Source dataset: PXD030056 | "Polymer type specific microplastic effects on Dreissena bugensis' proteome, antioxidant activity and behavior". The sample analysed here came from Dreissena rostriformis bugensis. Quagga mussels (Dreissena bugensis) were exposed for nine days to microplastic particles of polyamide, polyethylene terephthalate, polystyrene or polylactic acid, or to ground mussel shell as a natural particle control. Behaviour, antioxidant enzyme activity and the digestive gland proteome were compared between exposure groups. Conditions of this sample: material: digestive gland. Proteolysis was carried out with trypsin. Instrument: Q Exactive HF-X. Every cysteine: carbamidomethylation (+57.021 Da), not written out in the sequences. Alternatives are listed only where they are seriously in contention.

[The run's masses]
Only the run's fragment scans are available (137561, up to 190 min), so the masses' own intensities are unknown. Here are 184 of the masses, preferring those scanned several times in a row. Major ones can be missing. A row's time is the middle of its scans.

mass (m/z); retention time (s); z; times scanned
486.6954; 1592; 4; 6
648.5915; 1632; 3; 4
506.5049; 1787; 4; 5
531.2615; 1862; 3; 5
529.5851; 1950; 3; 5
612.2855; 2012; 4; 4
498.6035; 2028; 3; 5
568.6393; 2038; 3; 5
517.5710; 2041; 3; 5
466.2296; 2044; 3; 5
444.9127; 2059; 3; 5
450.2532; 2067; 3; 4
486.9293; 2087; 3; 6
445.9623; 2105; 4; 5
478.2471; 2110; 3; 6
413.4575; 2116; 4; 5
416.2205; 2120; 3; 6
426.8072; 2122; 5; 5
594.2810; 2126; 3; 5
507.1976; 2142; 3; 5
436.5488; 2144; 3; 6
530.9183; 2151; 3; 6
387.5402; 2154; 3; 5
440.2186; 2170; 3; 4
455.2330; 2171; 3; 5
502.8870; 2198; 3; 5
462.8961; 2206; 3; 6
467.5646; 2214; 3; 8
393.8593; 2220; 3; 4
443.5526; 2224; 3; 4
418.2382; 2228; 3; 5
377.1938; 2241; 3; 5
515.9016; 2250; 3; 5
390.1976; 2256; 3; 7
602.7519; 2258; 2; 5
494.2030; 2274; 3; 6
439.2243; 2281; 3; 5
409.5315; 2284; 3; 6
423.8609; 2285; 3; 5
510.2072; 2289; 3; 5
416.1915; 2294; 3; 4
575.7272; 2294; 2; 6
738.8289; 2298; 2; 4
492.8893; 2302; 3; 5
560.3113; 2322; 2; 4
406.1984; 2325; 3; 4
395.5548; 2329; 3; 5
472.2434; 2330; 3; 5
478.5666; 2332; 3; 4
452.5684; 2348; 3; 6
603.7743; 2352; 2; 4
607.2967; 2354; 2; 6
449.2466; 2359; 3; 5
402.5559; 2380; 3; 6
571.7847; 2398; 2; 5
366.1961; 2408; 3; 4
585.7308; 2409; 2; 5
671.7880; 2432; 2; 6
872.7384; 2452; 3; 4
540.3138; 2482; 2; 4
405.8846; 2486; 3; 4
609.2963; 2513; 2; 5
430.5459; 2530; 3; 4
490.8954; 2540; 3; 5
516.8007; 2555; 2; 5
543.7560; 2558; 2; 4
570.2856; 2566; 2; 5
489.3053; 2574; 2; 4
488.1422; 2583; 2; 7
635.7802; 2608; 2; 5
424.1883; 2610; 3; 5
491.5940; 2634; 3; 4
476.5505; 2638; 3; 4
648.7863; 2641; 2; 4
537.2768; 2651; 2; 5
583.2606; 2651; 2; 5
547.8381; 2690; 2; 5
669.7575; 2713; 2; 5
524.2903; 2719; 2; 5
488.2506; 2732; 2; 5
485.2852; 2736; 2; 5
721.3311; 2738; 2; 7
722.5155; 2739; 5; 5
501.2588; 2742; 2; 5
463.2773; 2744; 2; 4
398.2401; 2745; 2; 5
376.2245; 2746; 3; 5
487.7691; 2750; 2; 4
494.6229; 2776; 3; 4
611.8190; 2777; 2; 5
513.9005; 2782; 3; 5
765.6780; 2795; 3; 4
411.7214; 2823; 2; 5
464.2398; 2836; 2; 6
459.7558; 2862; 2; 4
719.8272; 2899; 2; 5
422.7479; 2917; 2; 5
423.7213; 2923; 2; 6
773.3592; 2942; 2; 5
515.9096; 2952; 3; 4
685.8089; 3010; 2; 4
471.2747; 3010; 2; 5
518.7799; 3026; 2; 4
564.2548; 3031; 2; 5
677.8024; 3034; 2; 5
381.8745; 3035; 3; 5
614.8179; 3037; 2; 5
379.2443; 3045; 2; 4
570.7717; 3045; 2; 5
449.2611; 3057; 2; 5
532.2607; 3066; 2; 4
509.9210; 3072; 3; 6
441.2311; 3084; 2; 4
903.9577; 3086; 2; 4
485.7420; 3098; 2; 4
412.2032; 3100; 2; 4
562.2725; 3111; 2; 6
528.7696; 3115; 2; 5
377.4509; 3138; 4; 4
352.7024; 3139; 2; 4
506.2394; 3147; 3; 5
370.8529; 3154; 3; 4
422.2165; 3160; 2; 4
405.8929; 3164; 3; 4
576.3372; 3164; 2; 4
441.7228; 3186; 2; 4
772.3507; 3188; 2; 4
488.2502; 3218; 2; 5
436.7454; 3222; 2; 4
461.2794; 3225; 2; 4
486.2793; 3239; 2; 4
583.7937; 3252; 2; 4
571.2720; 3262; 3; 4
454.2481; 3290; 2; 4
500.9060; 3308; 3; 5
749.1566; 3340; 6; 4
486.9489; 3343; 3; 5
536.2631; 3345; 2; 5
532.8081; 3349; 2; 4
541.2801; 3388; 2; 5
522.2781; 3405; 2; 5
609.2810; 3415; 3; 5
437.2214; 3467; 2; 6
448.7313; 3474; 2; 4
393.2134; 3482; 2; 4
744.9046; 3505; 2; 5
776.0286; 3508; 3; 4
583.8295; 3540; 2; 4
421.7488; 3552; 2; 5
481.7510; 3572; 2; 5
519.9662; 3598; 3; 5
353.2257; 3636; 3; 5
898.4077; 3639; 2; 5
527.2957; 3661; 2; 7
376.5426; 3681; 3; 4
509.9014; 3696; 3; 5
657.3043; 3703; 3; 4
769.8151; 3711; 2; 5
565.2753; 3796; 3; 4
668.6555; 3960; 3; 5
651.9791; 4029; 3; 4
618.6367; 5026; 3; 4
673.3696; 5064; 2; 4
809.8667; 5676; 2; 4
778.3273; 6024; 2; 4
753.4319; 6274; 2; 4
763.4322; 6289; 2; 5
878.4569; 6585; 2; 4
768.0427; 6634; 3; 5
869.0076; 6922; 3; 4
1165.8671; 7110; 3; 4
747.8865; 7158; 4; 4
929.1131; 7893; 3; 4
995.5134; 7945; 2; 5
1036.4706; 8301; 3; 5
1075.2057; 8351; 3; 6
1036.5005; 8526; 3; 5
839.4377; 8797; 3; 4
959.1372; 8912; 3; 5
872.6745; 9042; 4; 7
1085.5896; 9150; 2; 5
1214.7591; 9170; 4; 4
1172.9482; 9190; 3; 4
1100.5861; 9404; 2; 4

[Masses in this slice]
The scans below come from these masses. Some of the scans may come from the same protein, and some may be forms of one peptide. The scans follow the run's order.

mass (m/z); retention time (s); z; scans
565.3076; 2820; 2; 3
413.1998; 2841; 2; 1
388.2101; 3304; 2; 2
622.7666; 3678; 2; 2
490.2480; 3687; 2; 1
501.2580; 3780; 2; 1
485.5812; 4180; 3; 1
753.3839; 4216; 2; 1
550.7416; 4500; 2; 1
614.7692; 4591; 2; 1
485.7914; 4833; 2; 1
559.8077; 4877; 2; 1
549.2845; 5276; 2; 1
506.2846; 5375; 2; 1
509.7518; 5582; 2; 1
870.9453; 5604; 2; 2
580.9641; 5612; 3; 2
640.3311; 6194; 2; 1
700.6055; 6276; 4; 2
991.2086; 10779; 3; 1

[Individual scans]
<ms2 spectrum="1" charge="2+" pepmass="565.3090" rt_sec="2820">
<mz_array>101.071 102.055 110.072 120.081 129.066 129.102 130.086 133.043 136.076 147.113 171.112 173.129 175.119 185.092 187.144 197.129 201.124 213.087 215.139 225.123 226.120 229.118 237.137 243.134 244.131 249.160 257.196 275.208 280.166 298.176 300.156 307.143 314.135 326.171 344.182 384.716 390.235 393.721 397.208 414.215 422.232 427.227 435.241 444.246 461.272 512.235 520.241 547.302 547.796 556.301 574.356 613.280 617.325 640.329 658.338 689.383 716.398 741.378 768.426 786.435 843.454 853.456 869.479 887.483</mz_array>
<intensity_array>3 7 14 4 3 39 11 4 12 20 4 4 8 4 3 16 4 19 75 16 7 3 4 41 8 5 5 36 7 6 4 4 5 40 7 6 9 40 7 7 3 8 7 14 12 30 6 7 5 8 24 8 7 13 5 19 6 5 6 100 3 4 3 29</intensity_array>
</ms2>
Peaks accounted for: 147.11 [y1 +K], 275.21 [y2 +K], 390.24 [y3 +D], 461.27 [y4 +A], 574.36 [y5 +L], 689.38 [y6 +D], 786.44 [y7 +P], 393.72 [y7++], 887.48 [y8 +T], 444.25 [y8++], 243.13 [b2 +EL], 344.18 [b3 +T], 129.10 [y1-H2O], 130.09 [y1-NH3], 257.20 [y2-H2O], 768.43 [y7-H2O], 384.72 [y7-H2O++], 869.48 [y8-H2O], 435.24 [y8-H2O++], 225.12 [b2-H2O], 326.17 [b3-H2O], 102.06 [a1], 215.14 [a2], 556.30 [parent-H2O++], 185.09 [internal PD-CO], 201.12 [internal DL-CO], 213.09 [internal PD], 229.12 [internal DL], 244.13 [internal DK], 300.16 [internal DLA], 314.14 [internal TPD], 397.21 [internal PDLA], 512.24 [internal PDLAD], 640.33 [internal PDLADK]
Interpretation: ELTPDLADKK
ID confidence: 99%
Could also be: none close
From: Aspartate--tRNA ligase, cytoplasmic (DPMN_074193, A0A9D3YEV3, Dreissena polymorpha)

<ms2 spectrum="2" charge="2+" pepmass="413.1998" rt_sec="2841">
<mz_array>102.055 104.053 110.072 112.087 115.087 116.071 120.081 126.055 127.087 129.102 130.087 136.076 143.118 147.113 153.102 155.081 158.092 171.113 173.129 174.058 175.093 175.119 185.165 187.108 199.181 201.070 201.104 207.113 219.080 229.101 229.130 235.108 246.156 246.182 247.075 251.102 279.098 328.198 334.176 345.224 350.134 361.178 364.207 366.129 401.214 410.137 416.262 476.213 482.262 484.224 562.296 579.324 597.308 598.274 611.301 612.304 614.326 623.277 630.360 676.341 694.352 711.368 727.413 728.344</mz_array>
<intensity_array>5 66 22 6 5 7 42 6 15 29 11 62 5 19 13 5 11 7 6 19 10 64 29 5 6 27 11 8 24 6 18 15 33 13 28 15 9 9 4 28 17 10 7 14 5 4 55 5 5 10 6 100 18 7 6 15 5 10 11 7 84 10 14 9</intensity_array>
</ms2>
Peaks accounted for: 175.12 [y1 +R], 246.16 [y2 +A], 345.22 [y3 +V], 416.26 [y4 +A], 579.32 [y5 +Y], 694.35 [y6 +D], 247.08 [b2 +MD], 410.14 [b3 +Y], 158.09 [y1-NH3], 229.13 [y2-NH3], 328.20 [y3-NH3], 562.30 [y5-NH3], 676.34 [y6-H2O], 219.08 [a2], 143.12 [internal AV-CO], 171.11 [internal AV], 207.11 [internal YA-CO], 235.11 [internal YA], 251.10 [internal DY-CO], 279.10 [internal DY], 334.18 [internal YAV], 350.13 [internal DYA], 104.05 [imm. M], 112.09 [imm. R-NH3], 136.08 [imm. Y]
Interpretation: MDYAVAR
ID confidence: 95%
Could also be: none close
From: NADH:ubiquinone oxidoreductase-like 20kDa subunit domain-containing protein (DPMN_107042, A0A9D4QJC8, Dreissena polymorpha)

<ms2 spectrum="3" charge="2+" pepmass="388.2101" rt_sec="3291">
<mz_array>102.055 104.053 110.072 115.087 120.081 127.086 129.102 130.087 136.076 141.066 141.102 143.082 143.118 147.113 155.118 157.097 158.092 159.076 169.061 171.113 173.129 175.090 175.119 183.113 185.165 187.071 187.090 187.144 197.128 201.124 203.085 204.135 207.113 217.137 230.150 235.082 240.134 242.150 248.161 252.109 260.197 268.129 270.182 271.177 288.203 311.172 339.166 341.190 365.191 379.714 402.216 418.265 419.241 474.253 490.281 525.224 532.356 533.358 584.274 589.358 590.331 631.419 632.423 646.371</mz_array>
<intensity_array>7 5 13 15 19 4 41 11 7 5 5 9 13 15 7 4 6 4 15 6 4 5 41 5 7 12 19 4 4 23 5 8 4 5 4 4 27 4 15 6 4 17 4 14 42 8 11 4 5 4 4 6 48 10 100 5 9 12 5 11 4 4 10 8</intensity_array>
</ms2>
Peaks accounted for: 175.12 [y1 +R], 288.20 [y2 +L], 419.24 [y3 +M], 490.28 [y4 +A], 646.37 [y6 +GV], 187.07 [b2 +EG], 158.09 [y1-NH3], 271.18 [y2-NH3], 402.22 [y3-NH3], 169.06 [b2-H2O], 268.13 [b3-H2O], 339.17 [b4-H2O], 102.06 [a1], 159.08 [a2], 129.10 [internal GV-CO], 143.12 [internal VA-CO], 157.10 [internal GV], 171.11 [internal VA], 175.09 [internal AM-CO], 203.09 [internal AM], 104.05 [imm. M]
Interpretation: EGVAMLR
ID confidence: 99%
Could also be: none close
From: Aspartate--tRNA ligase, cytoplasmic (DPMN_074193, A0A9D3YEV3, Dreissena polymorpha)

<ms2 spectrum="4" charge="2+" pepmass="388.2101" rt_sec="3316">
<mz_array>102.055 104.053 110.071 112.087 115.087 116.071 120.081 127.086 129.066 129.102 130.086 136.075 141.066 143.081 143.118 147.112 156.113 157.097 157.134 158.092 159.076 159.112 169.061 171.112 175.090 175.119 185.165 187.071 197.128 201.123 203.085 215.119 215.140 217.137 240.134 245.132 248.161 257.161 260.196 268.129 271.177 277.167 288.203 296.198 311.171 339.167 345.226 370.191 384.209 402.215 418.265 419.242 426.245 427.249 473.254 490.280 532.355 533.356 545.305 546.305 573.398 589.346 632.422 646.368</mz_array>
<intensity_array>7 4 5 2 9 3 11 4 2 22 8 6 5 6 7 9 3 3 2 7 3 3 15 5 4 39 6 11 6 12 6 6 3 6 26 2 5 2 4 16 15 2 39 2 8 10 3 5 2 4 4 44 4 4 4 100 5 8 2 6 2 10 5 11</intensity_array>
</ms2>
Same precursor as scan 3 and at about the same time. Shared peaks include that scan's b2, y1, y2, y3, y4 and y6.
Peaks accounted for: 175.12 [y1 +R], 288.20 [y2 +L], 419.24 [y3 +M], 490.28 [y4 +A], 589.35 [y5 +V], 646.37 [y6 +G], 187.07 [b2 +EG], 158.09 [y1-NH3], 271.18 [y2-NH3], 402.22 [y3-NH3], 473.25 [y4-NH3], 169.06 [b2-H2O], 268.13 [b3-H2O], 339.17 [b4-H2O], 102.06 [a1], 159.08 [a2], 129.10 [internal GV-CO], 143.12 [internal VA-CO], 157.10 [internal GV], 171.11 [internal VA], 175.09 [internal AM-CO], 203.09 [internal AM], 217.14 [internal ML-CO], 245.13 [internal ML], 104.05 [imm. M], 112.09 [imm. R-NH3]
Interpretation: EGVAMLR
ID confidence: 99%
Could also be: none close
From: Aspartate--tRNA ligase, cytoplasmic (DPMN_074193, A0A9D3YEV3, Dreissena polymorpha)

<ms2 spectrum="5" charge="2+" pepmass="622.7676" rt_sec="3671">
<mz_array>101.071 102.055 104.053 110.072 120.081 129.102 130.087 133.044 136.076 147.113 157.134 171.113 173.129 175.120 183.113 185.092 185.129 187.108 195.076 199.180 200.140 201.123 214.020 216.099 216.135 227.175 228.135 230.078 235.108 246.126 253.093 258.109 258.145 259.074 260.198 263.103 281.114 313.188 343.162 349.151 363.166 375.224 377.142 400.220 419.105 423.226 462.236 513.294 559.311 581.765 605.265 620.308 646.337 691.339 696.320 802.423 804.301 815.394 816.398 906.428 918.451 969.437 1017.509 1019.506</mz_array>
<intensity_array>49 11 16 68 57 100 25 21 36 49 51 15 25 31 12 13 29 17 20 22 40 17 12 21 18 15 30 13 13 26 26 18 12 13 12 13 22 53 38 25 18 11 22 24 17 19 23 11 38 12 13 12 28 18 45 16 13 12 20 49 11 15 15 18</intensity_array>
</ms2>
Peaks accounted for: 147.11 [y1 +K], 423.23 [y3 +FE], 696.32 [y6 +SAD], 969.44 [y8 +CI], 129.10 [y1-H2O], 130.09 [y1-NH3], 258.15 [y2-H2O], 259.07 [b2-NH3], 419.11 [b3-NH3], 804.30 [b7-H2O], 101.07 [a1], 102.06 [imm. E], 104.05 [imm. M], 120.08 [imm. F], 133.04 [imm. C(cam)]
Interpretation: QM[Oxidation]CISADFEK
ID confidence: 90%
Could also be: none close
From: Aspartate--tRNA ligase, cytoplasmic (DPMN_074193, A0A9D3YEV3, Dreissena polymorpha)

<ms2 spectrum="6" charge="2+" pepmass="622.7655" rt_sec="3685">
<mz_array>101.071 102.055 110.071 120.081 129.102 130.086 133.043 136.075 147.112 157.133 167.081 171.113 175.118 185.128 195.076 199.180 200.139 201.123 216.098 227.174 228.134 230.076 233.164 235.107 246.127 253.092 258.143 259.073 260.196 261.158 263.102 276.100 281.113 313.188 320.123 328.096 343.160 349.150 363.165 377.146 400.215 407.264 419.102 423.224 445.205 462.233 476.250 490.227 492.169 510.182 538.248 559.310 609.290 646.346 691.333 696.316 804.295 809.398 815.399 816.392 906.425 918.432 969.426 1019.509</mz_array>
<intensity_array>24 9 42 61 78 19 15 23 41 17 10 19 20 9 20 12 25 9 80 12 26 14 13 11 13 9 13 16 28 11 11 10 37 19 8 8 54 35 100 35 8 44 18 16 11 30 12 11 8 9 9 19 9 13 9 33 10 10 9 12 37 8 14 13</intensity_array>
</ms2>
Same precursor as scan 5 and at about the same time. Recurring here: scan 5's y1, y3, y6 and y8.
Peaks accounted for: 147.11 [y1 +K], 423.22 [y3 +FE], 538.25 [y4 +D], 609.29 [y5 +A], 696.32 [y6 +S], 809.40 [y7 +I], 969.43 [y8 +C], 276.10 [b2 +QM[Oxidation]], 129.10 [y1-H2O], 130.09 [y1-NH3], 258.14 [y2-H2O], 259.07 [b2-NH3], 419.10 [b3-NH3], 804.30 [b7-H2O], 101.07 [a1], 102.06 [imm. E], 120.08 [imm. F], 133.04 [imm. C(cam)]
Interpretation: QM[Oxidation]CISADFEK
ID confidence: 99%
Could also be: none close
From: Aspartate--tRNA ligase, cytoplasmic (DPMN_074193, A0A9D3YEV3, Dreissena polymorpha)

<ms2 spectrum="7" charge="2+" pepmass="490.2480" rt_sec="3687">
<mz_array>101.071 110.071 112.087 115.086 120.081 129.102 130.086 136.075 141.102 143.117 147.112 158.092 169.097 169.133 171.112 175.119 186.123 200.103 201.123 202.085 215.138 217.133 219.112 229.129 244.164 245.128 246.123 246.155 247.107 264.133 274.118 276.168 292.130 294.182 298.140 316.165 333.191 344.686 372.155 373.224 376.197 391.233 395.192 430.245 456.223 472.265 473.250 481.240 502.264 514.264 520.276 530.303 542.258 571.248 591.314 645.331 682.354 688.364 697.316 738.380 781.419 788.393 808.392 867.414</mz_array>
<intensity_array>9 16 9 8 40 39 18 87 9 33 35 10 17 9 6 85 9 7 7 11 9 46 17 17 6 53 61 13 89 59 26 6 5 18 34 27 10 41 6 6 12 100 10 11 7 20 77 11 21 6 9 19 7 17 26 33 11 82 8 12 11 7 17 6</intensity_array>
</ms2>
Peaks accounted for: 147.11 [y1 +K], 294.18 [y2 +F], 391.23 [y3 +P], 520.28 [y4 +E], 591.31 [y5 +A], 688.36 [y6 +P], 344.69 [y6++], 292.13 [b2 +QY], 129.10 [y1-H2O], 130.09 [y1-NH3], 276.17 [y2-H2O], 373.22 [y3-H2O], 502.26 [y4-H2O], 274.12 [b2-H2O], 372.16 [b3-NH3], 571.25 [b5-H2O], 101.07 [a1], 264.13 [a2], 481.24 [parent-H2O++], 298.14 [internal PAE], 395.19 [internal PAEP], 542.26 [internal PAEPF], 120.08 [imm. F], 136.08 [imm. Y]
Interpretation: QYPAEPFK
ID confidence: 95%
Could also be: none close
From: Aspartate--tRNA ligase, cytoplasmic (DPMN_074193, A0A9D3YEV3, Dreissena polymorpha)

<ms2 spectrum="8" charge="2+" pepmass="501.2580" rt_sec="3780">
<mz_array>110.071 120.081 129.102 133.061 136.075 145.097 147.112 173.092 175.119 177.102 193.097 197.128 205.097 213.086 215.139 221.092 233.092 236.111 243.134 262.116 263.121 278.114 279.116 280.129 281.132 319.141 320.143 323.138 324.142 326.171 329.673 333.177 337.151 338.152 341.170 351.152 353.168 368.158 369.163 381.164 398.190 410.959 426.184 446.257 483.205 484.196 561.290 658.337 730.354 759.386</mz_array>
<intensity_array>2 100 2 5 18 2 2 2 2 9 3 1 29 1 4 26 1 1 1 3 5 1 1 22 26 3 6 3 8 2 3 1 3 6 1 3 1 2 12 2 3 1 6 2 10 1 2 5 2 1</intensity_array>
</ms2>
Relative to scan 1, the neutral mass is about 128.10 Da lighter. Shared peaks include scan 1's b2 and y1. Shifted by that mass, divided by the ion's charge: scan 1's y4 to 333.18 (y3 here), y5 to 446.26 (y4 here), y6 to 561.29 (y5 here), y7 to 658.34 (y6 here), y7++ to 329.67 (y6++ here).
Peaks accounted for: 147.11 [y1 +K], 333.18 [y3 +AD], 446.26 [y4 +L], 561.29 [y5 +D], 658.34 [y6 +P], 329.67 [y6++], 759.39 [y7 +T], 243.13 [b2 +EL], 129.10 [y1-H2O], 326.17 [b3-H2O], 215.14 [a2]
Interpretation: ELTPDLADK
ID confidence: 90%
Could also be: none close
From: Aspartate--tRNA ligase, cytoplasmic (DPMN_074193, A0A9D3YEV3, Dreissena polymorpha)

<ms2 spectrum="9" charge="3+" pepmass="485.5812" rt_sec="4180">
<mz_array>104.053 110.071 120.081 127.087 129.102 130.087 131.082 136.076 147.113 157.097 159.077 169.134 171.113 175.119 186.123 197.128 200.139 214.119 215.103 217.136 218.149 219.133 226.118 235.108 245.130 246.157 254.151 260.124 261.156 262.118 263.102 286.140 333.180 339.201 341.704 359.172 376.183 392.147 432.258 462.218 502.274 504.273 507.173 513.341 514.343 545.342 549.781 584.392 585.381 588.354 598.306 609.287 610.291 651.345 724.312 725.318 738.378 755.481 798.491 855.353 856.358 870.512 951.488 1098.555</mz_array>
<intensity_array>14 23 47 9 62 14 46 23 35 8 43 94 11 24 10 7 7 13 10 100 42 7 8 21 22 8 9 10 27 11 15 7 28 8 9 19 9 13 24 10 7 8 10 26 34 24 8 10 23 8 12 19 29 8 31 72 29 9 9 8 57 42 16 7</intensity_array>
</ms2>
Peaks accounted for: 147.11 [y1 +K], 261.16 [y2 +N], 131.08 [y2++], 376.18 [y3 +D], 504.27 [y4 +K], 651.35 [y5 +F], 738.38 [y6 +S], 951.49 [y8 +NV], 1098.56 [y9 +F], 549.78 [y9++], 598.31 [y10++ +P], 159.08 [b2 +SA], 260.12 [b3 +T], 129.10 [y1-H2O], 130.09 [y1-NH3], 359.17 [internal PFN], 120.08 [imm. F]
Interpretation: SATPFNVSFKDNK
ID confidence: 99%
Could also be: none close
From: NADH:ubiquinone oxidoreductase-like 20kDa subunit domain-containing protein (DPMN_107042, A0A9D4QJC8, Dreissena polymorpha)

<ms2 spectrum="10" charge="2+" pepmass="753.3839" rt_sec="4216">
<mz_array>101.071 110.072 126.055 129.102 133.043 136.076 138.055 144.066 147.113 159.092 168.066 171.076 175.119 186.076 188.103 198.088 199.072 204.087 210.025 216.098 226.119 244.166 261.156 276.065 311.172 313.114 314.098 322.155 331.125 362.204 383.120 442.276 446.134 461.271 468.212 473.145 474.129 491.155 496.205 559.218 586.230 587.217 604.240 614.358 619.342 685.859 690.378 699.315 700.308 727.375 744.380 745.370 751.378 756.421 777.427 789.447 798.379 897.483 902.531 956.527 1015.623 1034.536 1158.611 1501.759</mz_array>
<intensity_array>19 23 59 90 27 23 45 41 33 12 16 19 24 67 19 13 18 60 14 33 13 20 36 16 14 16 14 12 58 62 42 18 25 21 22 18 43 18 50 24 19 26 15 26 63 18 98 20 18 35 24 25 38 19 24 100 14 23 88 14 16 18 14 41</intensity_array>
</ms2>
Peaks accounted for: 147.11 [y1 +K], 261.16 [y2 +N], 362.20 [y3 +T], 461.27 [y4 +V], 619.34 [y6 +GT], 690.38 [y7 +A], 789.45 [y8 +V], 902.53 [y9 +I], 1015.62 [y10 +I], 216.10 [b2 +QS], 331.13 [b3 +D], 491.16 [b4 +C], 604.24 [b5 +I], 129.10 [y1-H2O], 1158.61 [y11-NH3], 198.09 [b2-H2O], 199.07 [b2-NH3], 313.11 [b3-H2O], 314.10 [b3-NH3], 473.15 [b4-H2O], 474.13 [b4-NH3], 586.23 [b5-H2O], 587.22 [b5-NH3], 699.32 [b6-H2O], 798.38 [b7-H2O], 101.07 [a1], 188.10 [a2], 744.38 [parent-H2O++], 276.07 [internal DC], 133.04 [imm. C(cam)]
Interpretation: QSDCIIVAGTVTNK
ID confidence: 99%
Could also be: none close
From: NADH:ubiquinone oxidoreductase-like 20kDa subunit domain-containing protein (DPMN_107042, A0A9D4QJC8, Dreissena polymorpha)

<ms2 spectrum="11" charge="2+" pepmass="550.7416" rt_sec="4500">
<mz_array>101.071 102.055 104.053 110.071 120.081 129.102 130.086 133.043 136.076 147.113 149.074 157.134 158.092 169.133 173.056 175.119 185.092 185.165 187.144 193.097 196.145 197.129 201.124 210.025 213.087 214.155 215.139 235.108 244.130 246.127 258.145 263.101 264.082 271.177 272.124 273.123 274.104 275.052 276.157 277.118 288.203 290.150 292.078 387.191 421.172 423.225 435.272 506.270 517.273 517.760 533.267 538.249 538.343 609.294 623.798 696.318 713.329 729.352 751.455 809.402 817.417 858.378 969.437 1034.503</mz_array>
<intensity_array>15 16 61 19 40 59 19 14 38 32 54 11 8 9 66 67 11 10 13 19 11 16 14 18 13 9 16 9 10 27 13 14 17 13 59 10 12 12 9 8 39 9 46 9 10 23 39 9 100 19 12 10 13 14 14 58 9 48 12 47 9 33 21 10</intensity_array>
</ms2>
Compared with scan 6, the neutral mass is about 144.05 Da lighter. Recurring here: that scan's y1, y3, y4, y5, y6, y7 and y8.
Peaks accounted for: 147.11 [y1 +K], 276.16 [y2 +E], 423.23 [y3 +F], 538.25 [y4 +D], 609.29 [y5 +A], 696.32 [y6 +S], 809.40 [y7 +I], 969.44 [y8 +C], 292.08 [b2 +MC], 129.10 [y1-H2O], 130.09 [y1-NH3], 258.15 [y2-H2O], 264.08 [a2], 274.10 [internal SAD], 387.19 [internal ISAD], 421.17 [internal SADF], 102.06 [imm. E], 104.05 [imm. M], 120.08 [imm. F], 133.04 [imm. C(cam)]
Interpretation: MCISADFEK
ID confidence: 99%
Could also be: none close
From: Aspartate--tRNA ligase, cytoplasmic (DPMN_074193, A0A9D3YEV3, Dreissena polymorpha)

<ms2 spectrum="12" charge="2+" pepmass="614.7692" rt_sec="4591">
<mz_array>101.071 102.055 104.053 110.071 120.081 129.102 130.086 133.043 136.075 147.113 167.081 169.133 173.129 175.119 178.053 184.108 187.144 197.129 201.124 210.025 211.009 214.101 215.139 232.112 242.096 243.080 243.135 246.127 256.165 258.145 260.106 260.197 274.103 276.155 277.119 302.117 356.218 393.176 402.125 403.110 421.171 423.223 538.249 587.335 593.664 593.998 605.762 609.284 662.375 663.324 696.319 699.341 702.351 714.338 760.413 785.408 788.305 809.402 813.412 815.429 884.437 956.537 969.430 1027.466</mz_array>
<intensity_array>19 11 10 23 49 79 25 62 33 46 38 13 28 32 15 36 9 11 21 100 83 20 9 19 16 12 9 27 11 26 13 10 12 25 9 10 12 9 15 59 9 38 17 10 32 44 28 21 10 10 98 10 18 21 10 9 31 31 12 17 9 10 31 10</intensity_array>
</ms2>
Compared with scan 6, this peptide measures about 15.99 Da lighter. The peaks in common include that scan's y1, y3, y4, y5, y6, y7 and y8. Moved by the same mass: that scan's b2 to 260.11.
Peaks accounted for: 147.11 [y1 +K], 276.16 [y2 +E], 423.22 [y3 +F], 538.25 [y4 +D], 609.28 [y5 +A], 696.32 [y6 +S], 809.40 [y7 +I], 969.43 [y8 +C], 260.11 [b2 +QM], 129.10 [y1-H2O], 130.09 [y1-NH3], 258.15 [y2-H2O], 242.10 [b2-H2O], 243.08 [b2-NH3], 402.13 [b3-H2O], 403.11 [b3-NH3], 788.31 [b7-H2O], 101.07 [a1], 232.11 [a2], 605.76 [parent-H2O++], 274.10 [internal SAD], 421.17 [internal SADF], 102.06 [imm. E], 104.05 [imm. M], 120.08 [imm. F], 133.04 [imm. C(cam)]
Interpretation: QMCISADFEK
ID confidence: 99%
Could also be: none close
From: Aspartate--tRNA ligase, cytoplasmic (DPMN_074193, A0A9D3YEV3, Dreissena polymorpha)

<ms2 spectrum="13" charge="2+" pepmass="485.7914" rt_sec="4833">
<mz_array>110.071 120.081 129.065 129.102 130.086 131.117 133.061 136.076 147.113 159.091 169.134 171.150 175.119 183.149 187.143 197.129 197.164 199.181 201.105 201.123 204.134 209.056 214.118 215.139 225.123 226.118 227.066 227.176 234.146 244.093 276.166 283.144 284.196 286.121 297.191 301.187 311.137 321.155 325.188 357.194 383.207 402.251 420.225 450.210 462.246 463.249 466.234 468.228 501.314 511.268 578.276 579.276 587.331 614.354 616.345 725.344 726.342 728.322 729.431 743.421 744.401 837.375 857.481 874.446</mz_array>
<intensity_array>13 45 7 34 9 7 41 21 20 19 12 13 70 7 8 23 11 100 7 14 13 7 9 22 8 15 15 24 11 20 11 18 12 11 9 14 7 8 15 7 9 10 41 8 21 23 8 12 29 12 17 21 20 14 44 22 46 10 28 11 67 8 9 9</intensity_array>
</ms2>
Peaks accounted for: 147.11 [y1 +K], 234.15 [y2 +S], 420.23 [y3 +W], 616.35 [y5 +PV], 744.40 [y7 +GA], 857.48 [y8 +I], 227.18 [b2 +II], 284.20 [b3 +G], 129.10 [y1-H2O], 130.09 [y1-NH3], 199.18 [a2], 226.12 [internal GAP], 325.19 [internal GAPV], 383.21 [internal PVW], 159.09 [imm. W]
Interpretation: IIGAPVWSK
ID confidence: 99%
Could also be: none close
From: Uncharacterized protein (DPMN_116269, A0A9D4KMS4, Dreissena polymorpha)

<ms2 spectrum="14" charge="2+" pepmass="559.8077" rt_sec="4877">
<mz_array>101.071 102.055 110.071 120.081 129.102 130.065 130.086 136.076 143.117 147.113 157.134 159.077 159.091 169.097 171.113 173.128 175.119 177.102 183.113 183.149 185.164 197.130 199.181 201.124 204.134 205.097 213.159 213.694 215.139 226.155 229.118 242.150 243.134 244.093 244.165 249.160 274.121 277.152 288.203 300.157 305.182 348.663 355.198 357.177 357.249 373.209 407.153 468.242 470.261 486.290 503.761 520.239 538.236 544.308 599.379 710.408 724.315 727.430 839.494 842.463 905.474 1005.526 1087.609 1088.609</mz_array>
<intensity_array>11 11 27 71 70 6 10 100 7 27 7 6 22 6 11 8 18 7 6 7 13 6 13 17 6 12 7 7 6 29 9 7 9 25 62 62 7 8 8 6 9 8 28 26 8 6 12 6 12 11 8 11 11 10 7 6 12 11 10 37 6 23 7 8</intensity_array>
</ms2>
Peaks accounted for: 147.11 [y1 +K], 244.17 [y2 +P], 373.21 [y3 +E], 486.29 [y4 +L], 599.38 [y5 +L], 727.43 [y6 +Q], 842.46 [y7 +D], 1005.53 [y8 +Y], 277.15 [b2 +IY], 520.24 [b4 +DQ], 129.10 [y1-H2O], 130.09 [y1-NH3], 226.16 [y2-H2O], 355.20 [y3-H2O], 710.41 [y6-NH3], 249.16 [a2], 357.18 [internal DQL], 407.15 [internal YDQ], 470.26 [internal DQLL], 101.07 [imm. Q], 102.06 [imm. E], 136.08 [imm. Y]
Interpretation: IYDQLLEPK
ID confidence: 99%
Could also be: none close
From: NADH:ubiquinone oxidoreductase-like 20kDa subunit domain-containing protein (DPMN_107042, A0A9D4QJC8, Dreissena polymorpha)

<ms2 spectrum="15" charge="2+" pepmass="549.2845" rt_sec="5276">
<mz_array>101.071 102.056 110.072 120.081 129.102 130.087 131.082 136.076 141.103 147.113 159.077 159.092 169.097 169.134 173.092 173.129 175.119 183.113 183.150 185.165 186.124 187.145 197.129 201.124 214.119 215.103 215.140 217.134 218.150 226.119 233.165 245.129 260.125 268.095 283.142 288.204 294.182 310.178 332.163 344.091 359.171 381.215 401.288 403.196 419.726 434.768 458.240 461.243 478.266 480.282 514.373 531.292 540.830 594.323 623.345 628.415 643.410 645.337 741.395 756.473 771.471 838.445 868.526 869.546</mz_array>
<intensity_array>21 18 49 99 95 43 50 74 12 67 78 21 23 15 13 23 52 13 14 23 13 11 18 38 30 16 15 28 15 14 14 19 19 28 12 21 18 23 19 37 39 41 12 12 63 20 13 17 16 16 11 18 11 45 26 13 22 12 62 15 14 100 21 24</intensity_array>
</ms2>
Against scan 9, the neutral mass is about 357.17 Da lighter. The peaks in common include that scan's b2, b3 and y1. Moved by the same mass, divided by the ion's charge: scan 9's y5 to 294.18 (y2 here), y6 to 381.22 (y3 here), y8 to 594.32 (y5 here), y9 to 741.40 (y6 here), y10++ to 419.73 (y7++ here).
Peaks accounted for: 147.11 [y1 +K], 294.18 [y2 +F], 381.22 [y3 +S], 480.28 [y4 +V], 594.32 [y5 +N], 741.40 [y6 +F], 838.45 [y7 +P], 419.73 [y7++], 159.08 [b2 +SA], 260.13 [b3 +T], 129.10 [y1-H2O], 130.09 [y1-NH3], 461.24 [y8-H2O++], 131.08 [a2], 359.17 [internal PFN], 458.24 [internal PFNV], 120.08 [imm. F]
Interpretation: SATPFNVSFK
ID confidence: 99%
Could also be: none close
From: NADH:ubiquinone oxidoreductase-like 20kDa subunit domain-containing protein (DPMN_107042, A0A9D4QJC8, Dreissena polymorpha)

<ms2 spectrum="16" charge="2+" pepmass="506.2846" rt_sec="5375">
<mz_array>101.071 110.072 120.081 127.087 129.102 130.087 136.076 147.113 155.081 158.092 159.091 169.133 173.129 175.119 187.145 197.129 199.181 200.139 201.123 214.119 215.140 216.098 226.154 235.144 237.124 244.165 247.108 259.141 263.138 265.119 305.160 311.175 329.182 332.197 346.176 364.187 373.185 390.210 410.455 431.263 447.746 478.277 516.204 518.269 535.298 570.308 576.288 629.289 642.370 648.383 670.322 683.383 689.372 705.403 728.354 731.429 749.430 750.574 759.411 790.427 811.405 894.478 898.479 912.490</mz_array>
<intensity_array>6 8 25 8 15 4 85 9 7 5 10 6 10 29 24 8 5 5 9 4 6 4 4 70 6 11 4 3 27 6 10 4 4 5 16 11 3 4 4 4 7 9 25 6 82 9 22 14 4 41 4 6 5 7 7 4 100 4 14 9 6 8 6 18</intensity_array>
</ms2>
Peaks accounted for: 175.12 [y1 +R], 478.28 [y4 +GVF], 535.30 [y5 +G], 648.38 [y6 +I], 749.43 [y7 +T], 912.49 [y8 +Y], 263.14 [b2 +VY], 364.19 [b3 +T], 158.09 [y1-NH3], 305.16 [y2-NH3], 518.27 [y5-NH3], 894.48 [y8-H2O], 447.75 [y8-H2O++], 346.18 [b3-H2O], 235.14 [a2], 187.15 [internal TI-CO], 197.13 [internal TI-H2O], 214.12 [internal GGV], 215.14 [internal TI], 237.12 [internal YT-CO], 247.11 [internal YT-H2O], 265.12 [internal YT], 329.18 [internal TIGG], 120.08 [imm. F], 136.08 [imm. Y]
Interpretation: VYTIGGVFR
ID confidence: 99%
Could also be: none close
From: Aspartate--tRNA ligase, cytoplasmic (DPMN_074193, A0A9D3YEV3, Dreissena polymorpha)

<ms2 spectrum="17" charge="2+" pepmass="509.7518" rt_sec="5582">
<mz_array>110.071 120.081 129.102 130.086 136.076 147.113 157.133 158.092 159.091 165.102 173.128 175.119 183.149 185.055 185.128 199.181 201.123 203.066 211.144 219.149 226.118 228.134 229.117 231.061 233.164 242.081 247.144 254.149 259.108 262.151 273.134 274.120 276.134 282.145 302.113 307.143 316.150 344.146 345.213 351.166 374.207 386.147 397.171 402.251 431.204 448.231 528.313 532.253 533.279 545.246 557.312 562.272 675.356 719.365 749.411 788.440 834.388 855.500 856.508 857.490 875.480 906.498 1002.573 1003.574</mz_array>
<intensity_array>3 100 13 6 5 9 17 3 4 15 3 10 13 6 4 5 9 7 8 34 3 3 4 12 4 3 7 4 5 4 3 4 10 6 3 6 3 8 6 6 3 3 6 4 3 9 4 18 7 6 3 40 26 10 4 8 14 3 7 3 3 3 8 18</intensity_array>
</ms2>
Peaks accounted for: 175.12 [y1 +R], 262.15 [y2 +S], 448.23 [y3 +W], 562.27 [y4 +N], 675.36 [y5 +I], 788.44 [y6 +L], 231.06 [b2 +DD], 344.15 [b3 +L], 158.09 [y1-NH3], 431.20 [y3-NH3], 545.25 [y4-NH3], 203.07 [a2], 316.15 [a3], 159.09 [imm. W]
Interpretation: DDLINWSR
ID confidence: 99%
Could also be: none close
From: NADH:ubiquinone oxidoreductase-like 20kDa subunit domain-containing protein (DPMN_107042, A0A9D4QJC8, Dreissena polymorpha)

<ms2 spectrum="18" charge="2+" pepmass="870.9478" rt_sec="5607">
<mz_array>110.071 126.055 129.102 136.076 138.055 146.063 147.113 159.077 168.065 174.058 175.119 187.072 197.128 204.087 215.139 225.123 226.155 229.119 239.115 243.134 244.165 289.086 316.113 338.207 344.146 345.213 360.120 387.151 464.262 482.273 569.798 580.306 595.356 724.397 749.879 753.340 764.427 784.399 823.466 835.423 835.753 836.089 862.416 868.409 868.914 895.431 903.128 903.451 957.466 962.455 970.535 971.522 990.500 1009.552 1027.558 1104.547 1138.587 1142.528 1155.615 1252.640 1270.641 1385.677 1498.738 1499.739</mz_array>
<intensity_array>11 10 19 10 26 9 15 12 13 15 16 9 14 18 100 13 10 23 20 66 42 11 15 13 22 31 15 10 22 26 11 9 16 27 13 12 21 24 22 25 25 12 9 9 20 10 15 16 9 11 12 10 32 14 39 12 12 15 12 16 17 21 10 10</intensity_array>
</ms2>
Peaks accounted for: 147.11 [y1 +K], 244.17 [y2 +P], 345.21 [y3 +T], 482.27 [y4 +H], 595.36 [y5 +I], 724.40 [y6 +E], 823.47 [y7 +V], 970.54 [y8 +F], 1027.56 [y9 +G], 1155.62 [y10 +Q], 1270.64 [y11 +D], 1385.68 [y12 +D], 749.88 [y13++ +L], 243.13 [b2 +EI], 129.10 [y1-H2O], 226.16 [y2-H2O], 464.26 [y4-H2O], 1009.55 [y9-H2O], 1138.59 [y10-NH3], 569.80 [y10-NH3++], 1252.64 [y11-H2O], 225.12 [b2-H2O], 338.21 [b3-H2O], 753.34 [b7-H2O], 215.14 [a2], 229.12 [internal LD], 239.12 [internal HT], 344.15 [internal LDD], 110.07 [imm. H]
Interpretation: EILDDQGFVEIHTPK
ID confidence: 99%
Could also be: none close
From: Aspartate--tRNA ligase, cytoplasmic (DPMN_074193, A0A9D3YEV3, Dreissena polymorpha)

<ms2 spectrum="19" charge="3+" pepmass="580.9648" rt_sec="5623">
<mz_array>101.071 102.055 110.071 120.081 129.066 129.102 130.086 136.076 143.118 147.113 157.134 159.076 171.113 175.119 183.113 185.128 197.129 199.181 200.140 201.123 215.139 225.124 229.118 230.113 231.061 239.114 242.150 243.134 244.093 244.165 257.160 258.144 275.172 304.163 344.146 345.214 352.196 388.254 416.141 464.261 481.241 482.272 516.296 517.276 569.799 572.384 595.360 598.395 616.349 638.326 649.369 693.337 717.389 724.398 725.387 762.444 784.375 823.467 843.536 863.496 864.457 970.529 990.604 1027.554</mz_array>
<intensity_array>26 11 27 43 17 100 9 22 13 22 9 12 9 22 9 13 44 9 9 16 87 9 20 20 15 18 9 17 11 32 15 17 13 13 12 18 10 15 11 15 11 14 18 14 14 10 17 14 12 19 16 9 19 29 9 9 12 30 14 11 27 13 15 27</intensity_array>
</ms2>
Same neutral mass as scan 18, at another charge and at about the same time. The peaks in common include that scan's y2, y3, y4, y5, y6, y7, y8 and y9.
Peaks accounted for: 147.11 [y1 +K], 244.17 [y2 +P], 345.21 [y3 +T], 482.27 [y4 +H], 595.36 [y5 +I], 724.40 [y6 +E], 823.47 [y7 +V], 970.53 [y8 +F], 1027.55 [y9 +G], 693.34 [y12++ +DDQ], 243.13 [b2 +EI], 129.10 [y1-H2O], 130.09 [y1-NH3], 464.26 [y4-H2O], 569.80 [y10-NH3++], 225.12 [b2-H2O], 102.06 [a1], 215.14 [a2], 304.16 [internal GFV], 344.15 [internal LDD], 352.20 [internal IHT], 416.14 [internal DDQG], 481.24 [internal EIHT], 101.07 [imm. Q], 110.07 [imm. H], 120.08 [imm. F]
Interpretation: EILDDQGFVEIHTPK
ID confidence: 99%
Could also be: none close
From: Aspartate--tRNA ligase, cytoplasmic (DPMN_074193, A0A9D3YEV3, Dreissena polymorpha)

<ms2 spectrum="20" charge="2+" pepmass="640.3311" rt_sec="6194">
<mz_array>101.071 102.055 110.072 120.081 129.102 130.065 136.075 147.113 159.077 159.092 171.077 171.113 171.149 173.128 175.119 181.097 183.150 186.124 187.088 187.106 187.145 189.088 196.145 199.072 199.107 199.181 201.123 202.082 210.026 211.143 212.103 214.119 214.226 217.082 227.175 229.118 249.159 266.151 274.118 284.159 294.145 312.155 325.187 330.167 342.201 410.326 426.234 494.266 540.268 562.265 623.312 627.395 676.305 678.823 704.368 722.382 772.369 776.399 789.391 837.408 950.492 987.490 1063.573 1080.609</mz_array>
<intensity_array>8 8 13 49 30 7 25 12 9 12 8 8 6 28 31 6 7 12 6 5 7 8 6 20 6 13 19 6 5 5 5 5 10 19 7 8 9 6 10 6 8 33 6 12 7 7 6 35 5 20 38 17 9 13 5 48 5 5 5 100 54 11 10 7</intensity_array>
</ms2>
Peaks accounted for: 175.12 [y1 +R], 494.27 [y4 +GYV], 623.31 [y5 +E], 312.16 [y5++], 722.38 [y6 +V], 837.41 [y7 +D], 950.49 [y8 +I], 1063.57 [y9 +I], 217.08 [b2 +ES], 330.17 [b3 +I], 704.37 [y6-H2O], 199.07 [b2-H2O], 540.27 [b5-H2O], 102.06 [a1], 189.09 [a2], 173.13 [internal SI-CO], 199.18 [internal II-CO], 201.12 [internal SI], 227.18 [internal II], 229.12 [internal ID], 342.20 [internal IID], 136.08 [imm. Y]
Interpretation: ESIIDVEGYVR
ID confidence: 99%
Could also be: none close
From: Aspartate--tRNA ligase, cytoplasmic (DPMN_074193, A0A9D3YEV3, Dreissena polymorpha)

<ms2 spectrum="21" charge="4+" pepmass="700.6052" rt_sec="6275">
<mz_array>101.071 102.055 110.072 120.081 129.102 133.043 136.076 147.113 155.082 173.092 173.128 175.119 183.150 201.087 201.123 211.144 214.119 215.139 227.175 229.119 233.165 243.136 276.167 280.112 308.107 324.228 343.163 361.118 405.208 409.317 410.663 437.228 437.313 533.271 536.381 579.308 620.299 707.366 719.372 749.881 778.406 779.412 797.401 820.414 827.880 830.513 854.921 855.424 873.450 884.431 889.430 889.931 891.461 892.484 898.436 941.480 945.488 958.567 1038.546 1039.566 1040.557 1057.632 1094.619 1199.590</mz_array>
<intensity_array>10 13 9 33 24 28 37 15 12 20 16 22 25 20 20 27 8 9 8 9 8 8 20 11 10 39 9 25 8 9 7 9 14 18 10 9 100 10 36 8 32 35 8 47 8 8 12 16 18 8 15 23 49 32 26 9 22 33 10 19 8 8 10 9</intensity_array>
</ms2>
Peaks accounted for: -
Interpretation: not identified

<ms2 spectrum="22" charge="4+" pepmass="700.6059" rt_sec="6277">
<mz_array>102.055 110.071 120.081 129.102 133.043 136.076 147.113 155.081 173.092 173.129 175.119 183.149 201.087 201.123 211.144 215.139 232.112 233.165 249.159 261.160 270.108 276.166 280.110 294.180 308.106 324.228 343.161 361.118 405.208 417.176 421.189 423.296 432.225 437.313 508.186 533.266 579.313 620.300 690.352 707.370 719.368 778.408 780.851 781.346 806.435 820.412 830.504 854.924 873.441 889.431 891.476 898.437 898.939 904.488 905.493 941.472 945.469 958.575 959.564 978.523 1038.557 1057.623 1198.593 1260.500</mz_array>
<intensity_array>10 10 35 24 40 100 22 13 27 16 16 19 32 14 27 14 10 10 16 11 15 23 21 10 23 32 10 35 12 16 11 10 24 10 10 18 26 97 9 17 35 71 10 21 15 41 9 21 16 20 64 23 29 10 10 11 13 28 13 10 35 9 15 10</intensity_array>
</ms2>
Peaks accounted for: -
Interpretation: no peptide assigned

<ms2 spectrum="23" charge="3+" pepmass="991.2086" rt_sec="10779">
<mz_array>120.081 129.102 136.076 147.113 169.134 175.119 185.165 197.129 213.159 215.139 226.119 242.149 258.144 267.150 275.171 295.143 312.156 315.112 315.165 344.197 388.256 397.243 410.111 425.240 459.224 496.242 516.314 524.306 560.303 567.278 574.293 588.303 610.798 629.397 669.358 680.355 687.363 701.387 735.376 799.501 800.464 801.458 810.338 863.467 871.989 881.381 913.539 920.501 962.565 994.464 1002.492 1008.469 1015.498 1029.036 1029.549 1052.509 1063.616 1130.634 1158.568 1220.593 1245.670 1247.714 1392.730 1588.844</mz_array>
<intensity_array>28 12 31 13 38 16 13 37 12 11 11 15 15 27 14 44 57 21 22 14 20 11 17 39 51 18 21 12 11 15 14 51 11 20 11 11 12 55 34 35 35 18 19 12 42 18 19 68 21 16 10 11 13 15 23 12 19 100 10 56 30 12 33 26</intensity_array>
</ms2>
Peaks accounted for: 147.11 [y1 +K], 275.17 [y2 +Q], 388.26 [y3 +L], 516.31 [y4 +Q], 629.40 [y5 +L], 799.50 [y7 +GI], 962.57 [y8 +Y], 1063.62 [y9 +T], 871.99 [y16++], 1029.04 [y19++ +PGC], 213.16 [b2 +VI], 524.31 [b5 +PVD], 800.46 [b7 +IY], 913.54 [b8 +I], 129.10 [y1-H2O], 258.14 [y2-NH3], 863.47 [y16-NH3++], 185.17 [a2], 312.16 [internal PVD], 315.11 [internal PGC], 425.24 [internal IPVD], 496.24 [internal PPTAE], 567.28 [internal PPTAEA], 588.30 [internal PVDIY], 701.39 [internal PVDIYI], 136.08 [imm. Y]
Interpretation: VIPVDIYIPGCPPTAEALTYGILQLQK picked at isotope +2
ID confidence: 98%
Could also be: none close
From: NADH:ubiquinone oxidoreductase-like 20kDa subunit domain-containing protein (DPMN_107042, A0A9D4QJC8, Dreissena polymorpha)

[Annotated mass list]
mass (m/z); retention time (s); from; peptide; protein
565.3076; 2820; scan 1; ELTPDLADKK; Aspartate--tRNA ligase, cytoplasmic (A0A9D3YEV3)
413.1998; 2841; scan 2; MDYAVAR; NADH:ubiquinone oxidoreductase-like 20kDa subunit domain-containing protein (A0A9D4QJC8)
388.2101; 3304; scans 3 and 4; EGVAMLR; Aspartate--tRNA ligase, cytoplasmic (A0A9D3YEV3)
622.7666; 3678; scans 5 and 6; QM[Oxidation]CISADFEK; Aspartate--tRNA ligase, cytoplasmic (A0A9D3YEV3)
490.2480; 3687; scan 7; QYPAEPFK; Aspartate--tRNA ligase, cytoplasmic (A0A9D3YEV3)
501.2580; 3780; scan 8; ELTPDLADK; Aspartate--tRNA ligase, cytoplasmic (A0A9D3YEV3)
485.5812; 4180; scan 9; SATPFNVSFKDNK; NADH:ubiquinone oxidoreductase-like 20kDa subunit domain-containing protein (A0A9D4QJC8)
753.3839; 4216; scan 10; QSDCIIVAGTVTNK; NADH:ubiquinone oxidoreductase-like 20kDa subunit domain-containing protein (A0A9D4QJC8)
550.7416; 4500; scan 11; MCISADFEK; Aspartate--tRNA ligase, cytoplasmic (A0A9D3YEV3)
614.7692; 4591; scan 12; QMCISADFEK; Aspartate--tRNA ligase, cytoplasmic (A0A9D3YEV3)
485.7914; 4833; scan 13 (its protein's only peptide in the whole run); IIGAPVWSK; Uncharacterized protein (A0A9D4KMS4) (rests on one peptide)
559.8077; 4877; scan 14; IYDQLLEPK; NADH:ubiquinone oxidoreductase-like 20kDa subunit domain-containing protein (A0A9D4QJC8)
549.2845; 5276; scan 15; SATPFNVSFK; NADH:ubiquinone oxidoreductase-like 20kDa subunit domain-containing protein (A0A9D4QJC8)
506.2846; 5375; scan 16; VYTIGGVFR; Aspartate--tRNA ligase, cytoplasmic (A0A9D3YEV3)
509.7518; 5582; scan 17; DDLINWSR; NADH:ubiquinone oxidoreductase-like 20kDa subunit domain-containing protein (A0A9D4QJC8)
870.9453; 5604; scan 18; EILDDQGFVEIHTPK; Aspartate--tRNA ligase, cytoplasmic (A0A9D3YEV3)
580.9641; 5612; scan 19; EILDDQGFVEIHTPK; Aspartate--tRNA ligase, cytoplasmic (A0A9D3YEV3)
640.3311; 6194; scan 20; ESIIDVEGYVR; Aspartate--tRNA ligase, cytoplasmic (A0A9D3YEV3)
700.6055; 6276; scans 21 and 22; not assigned; -
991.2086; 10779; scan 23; VIPVDIYIPGCPPTAEALTYGILQLQK picked at isotope +2; NADH:ubiquinone oxidoreductase-like 20kDa subunit domain-containing protein (A0A9D4QJC8)

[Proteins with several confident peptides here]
- Scans 1, 3, 4, 5, 6, 7, 8, 11, 12, 16, 18, 19 and 20: 9 peptides of Aspartate--tRNA ligase, cytoplasmic (DPMN_074193, A0A9D3YEV3, Dreissena polymorpha). These scans cover residues 77-86, 138-148, 233-247, 280-298, 356-363 and 375-381 of its 526 residues.
- Scans 2, 9, 10, 14, 15, 17 and 23: 7 peptides of NADH:ubiquinone oxidoreductase-like 20kDa subunit domain-containing protein (DPMN_107042, A0A9D4QJC8, Dreissena polymorpha). These scans cover residues 65-84, 86-93, 134-147, 155-163 and 191-217 of its 231 residues.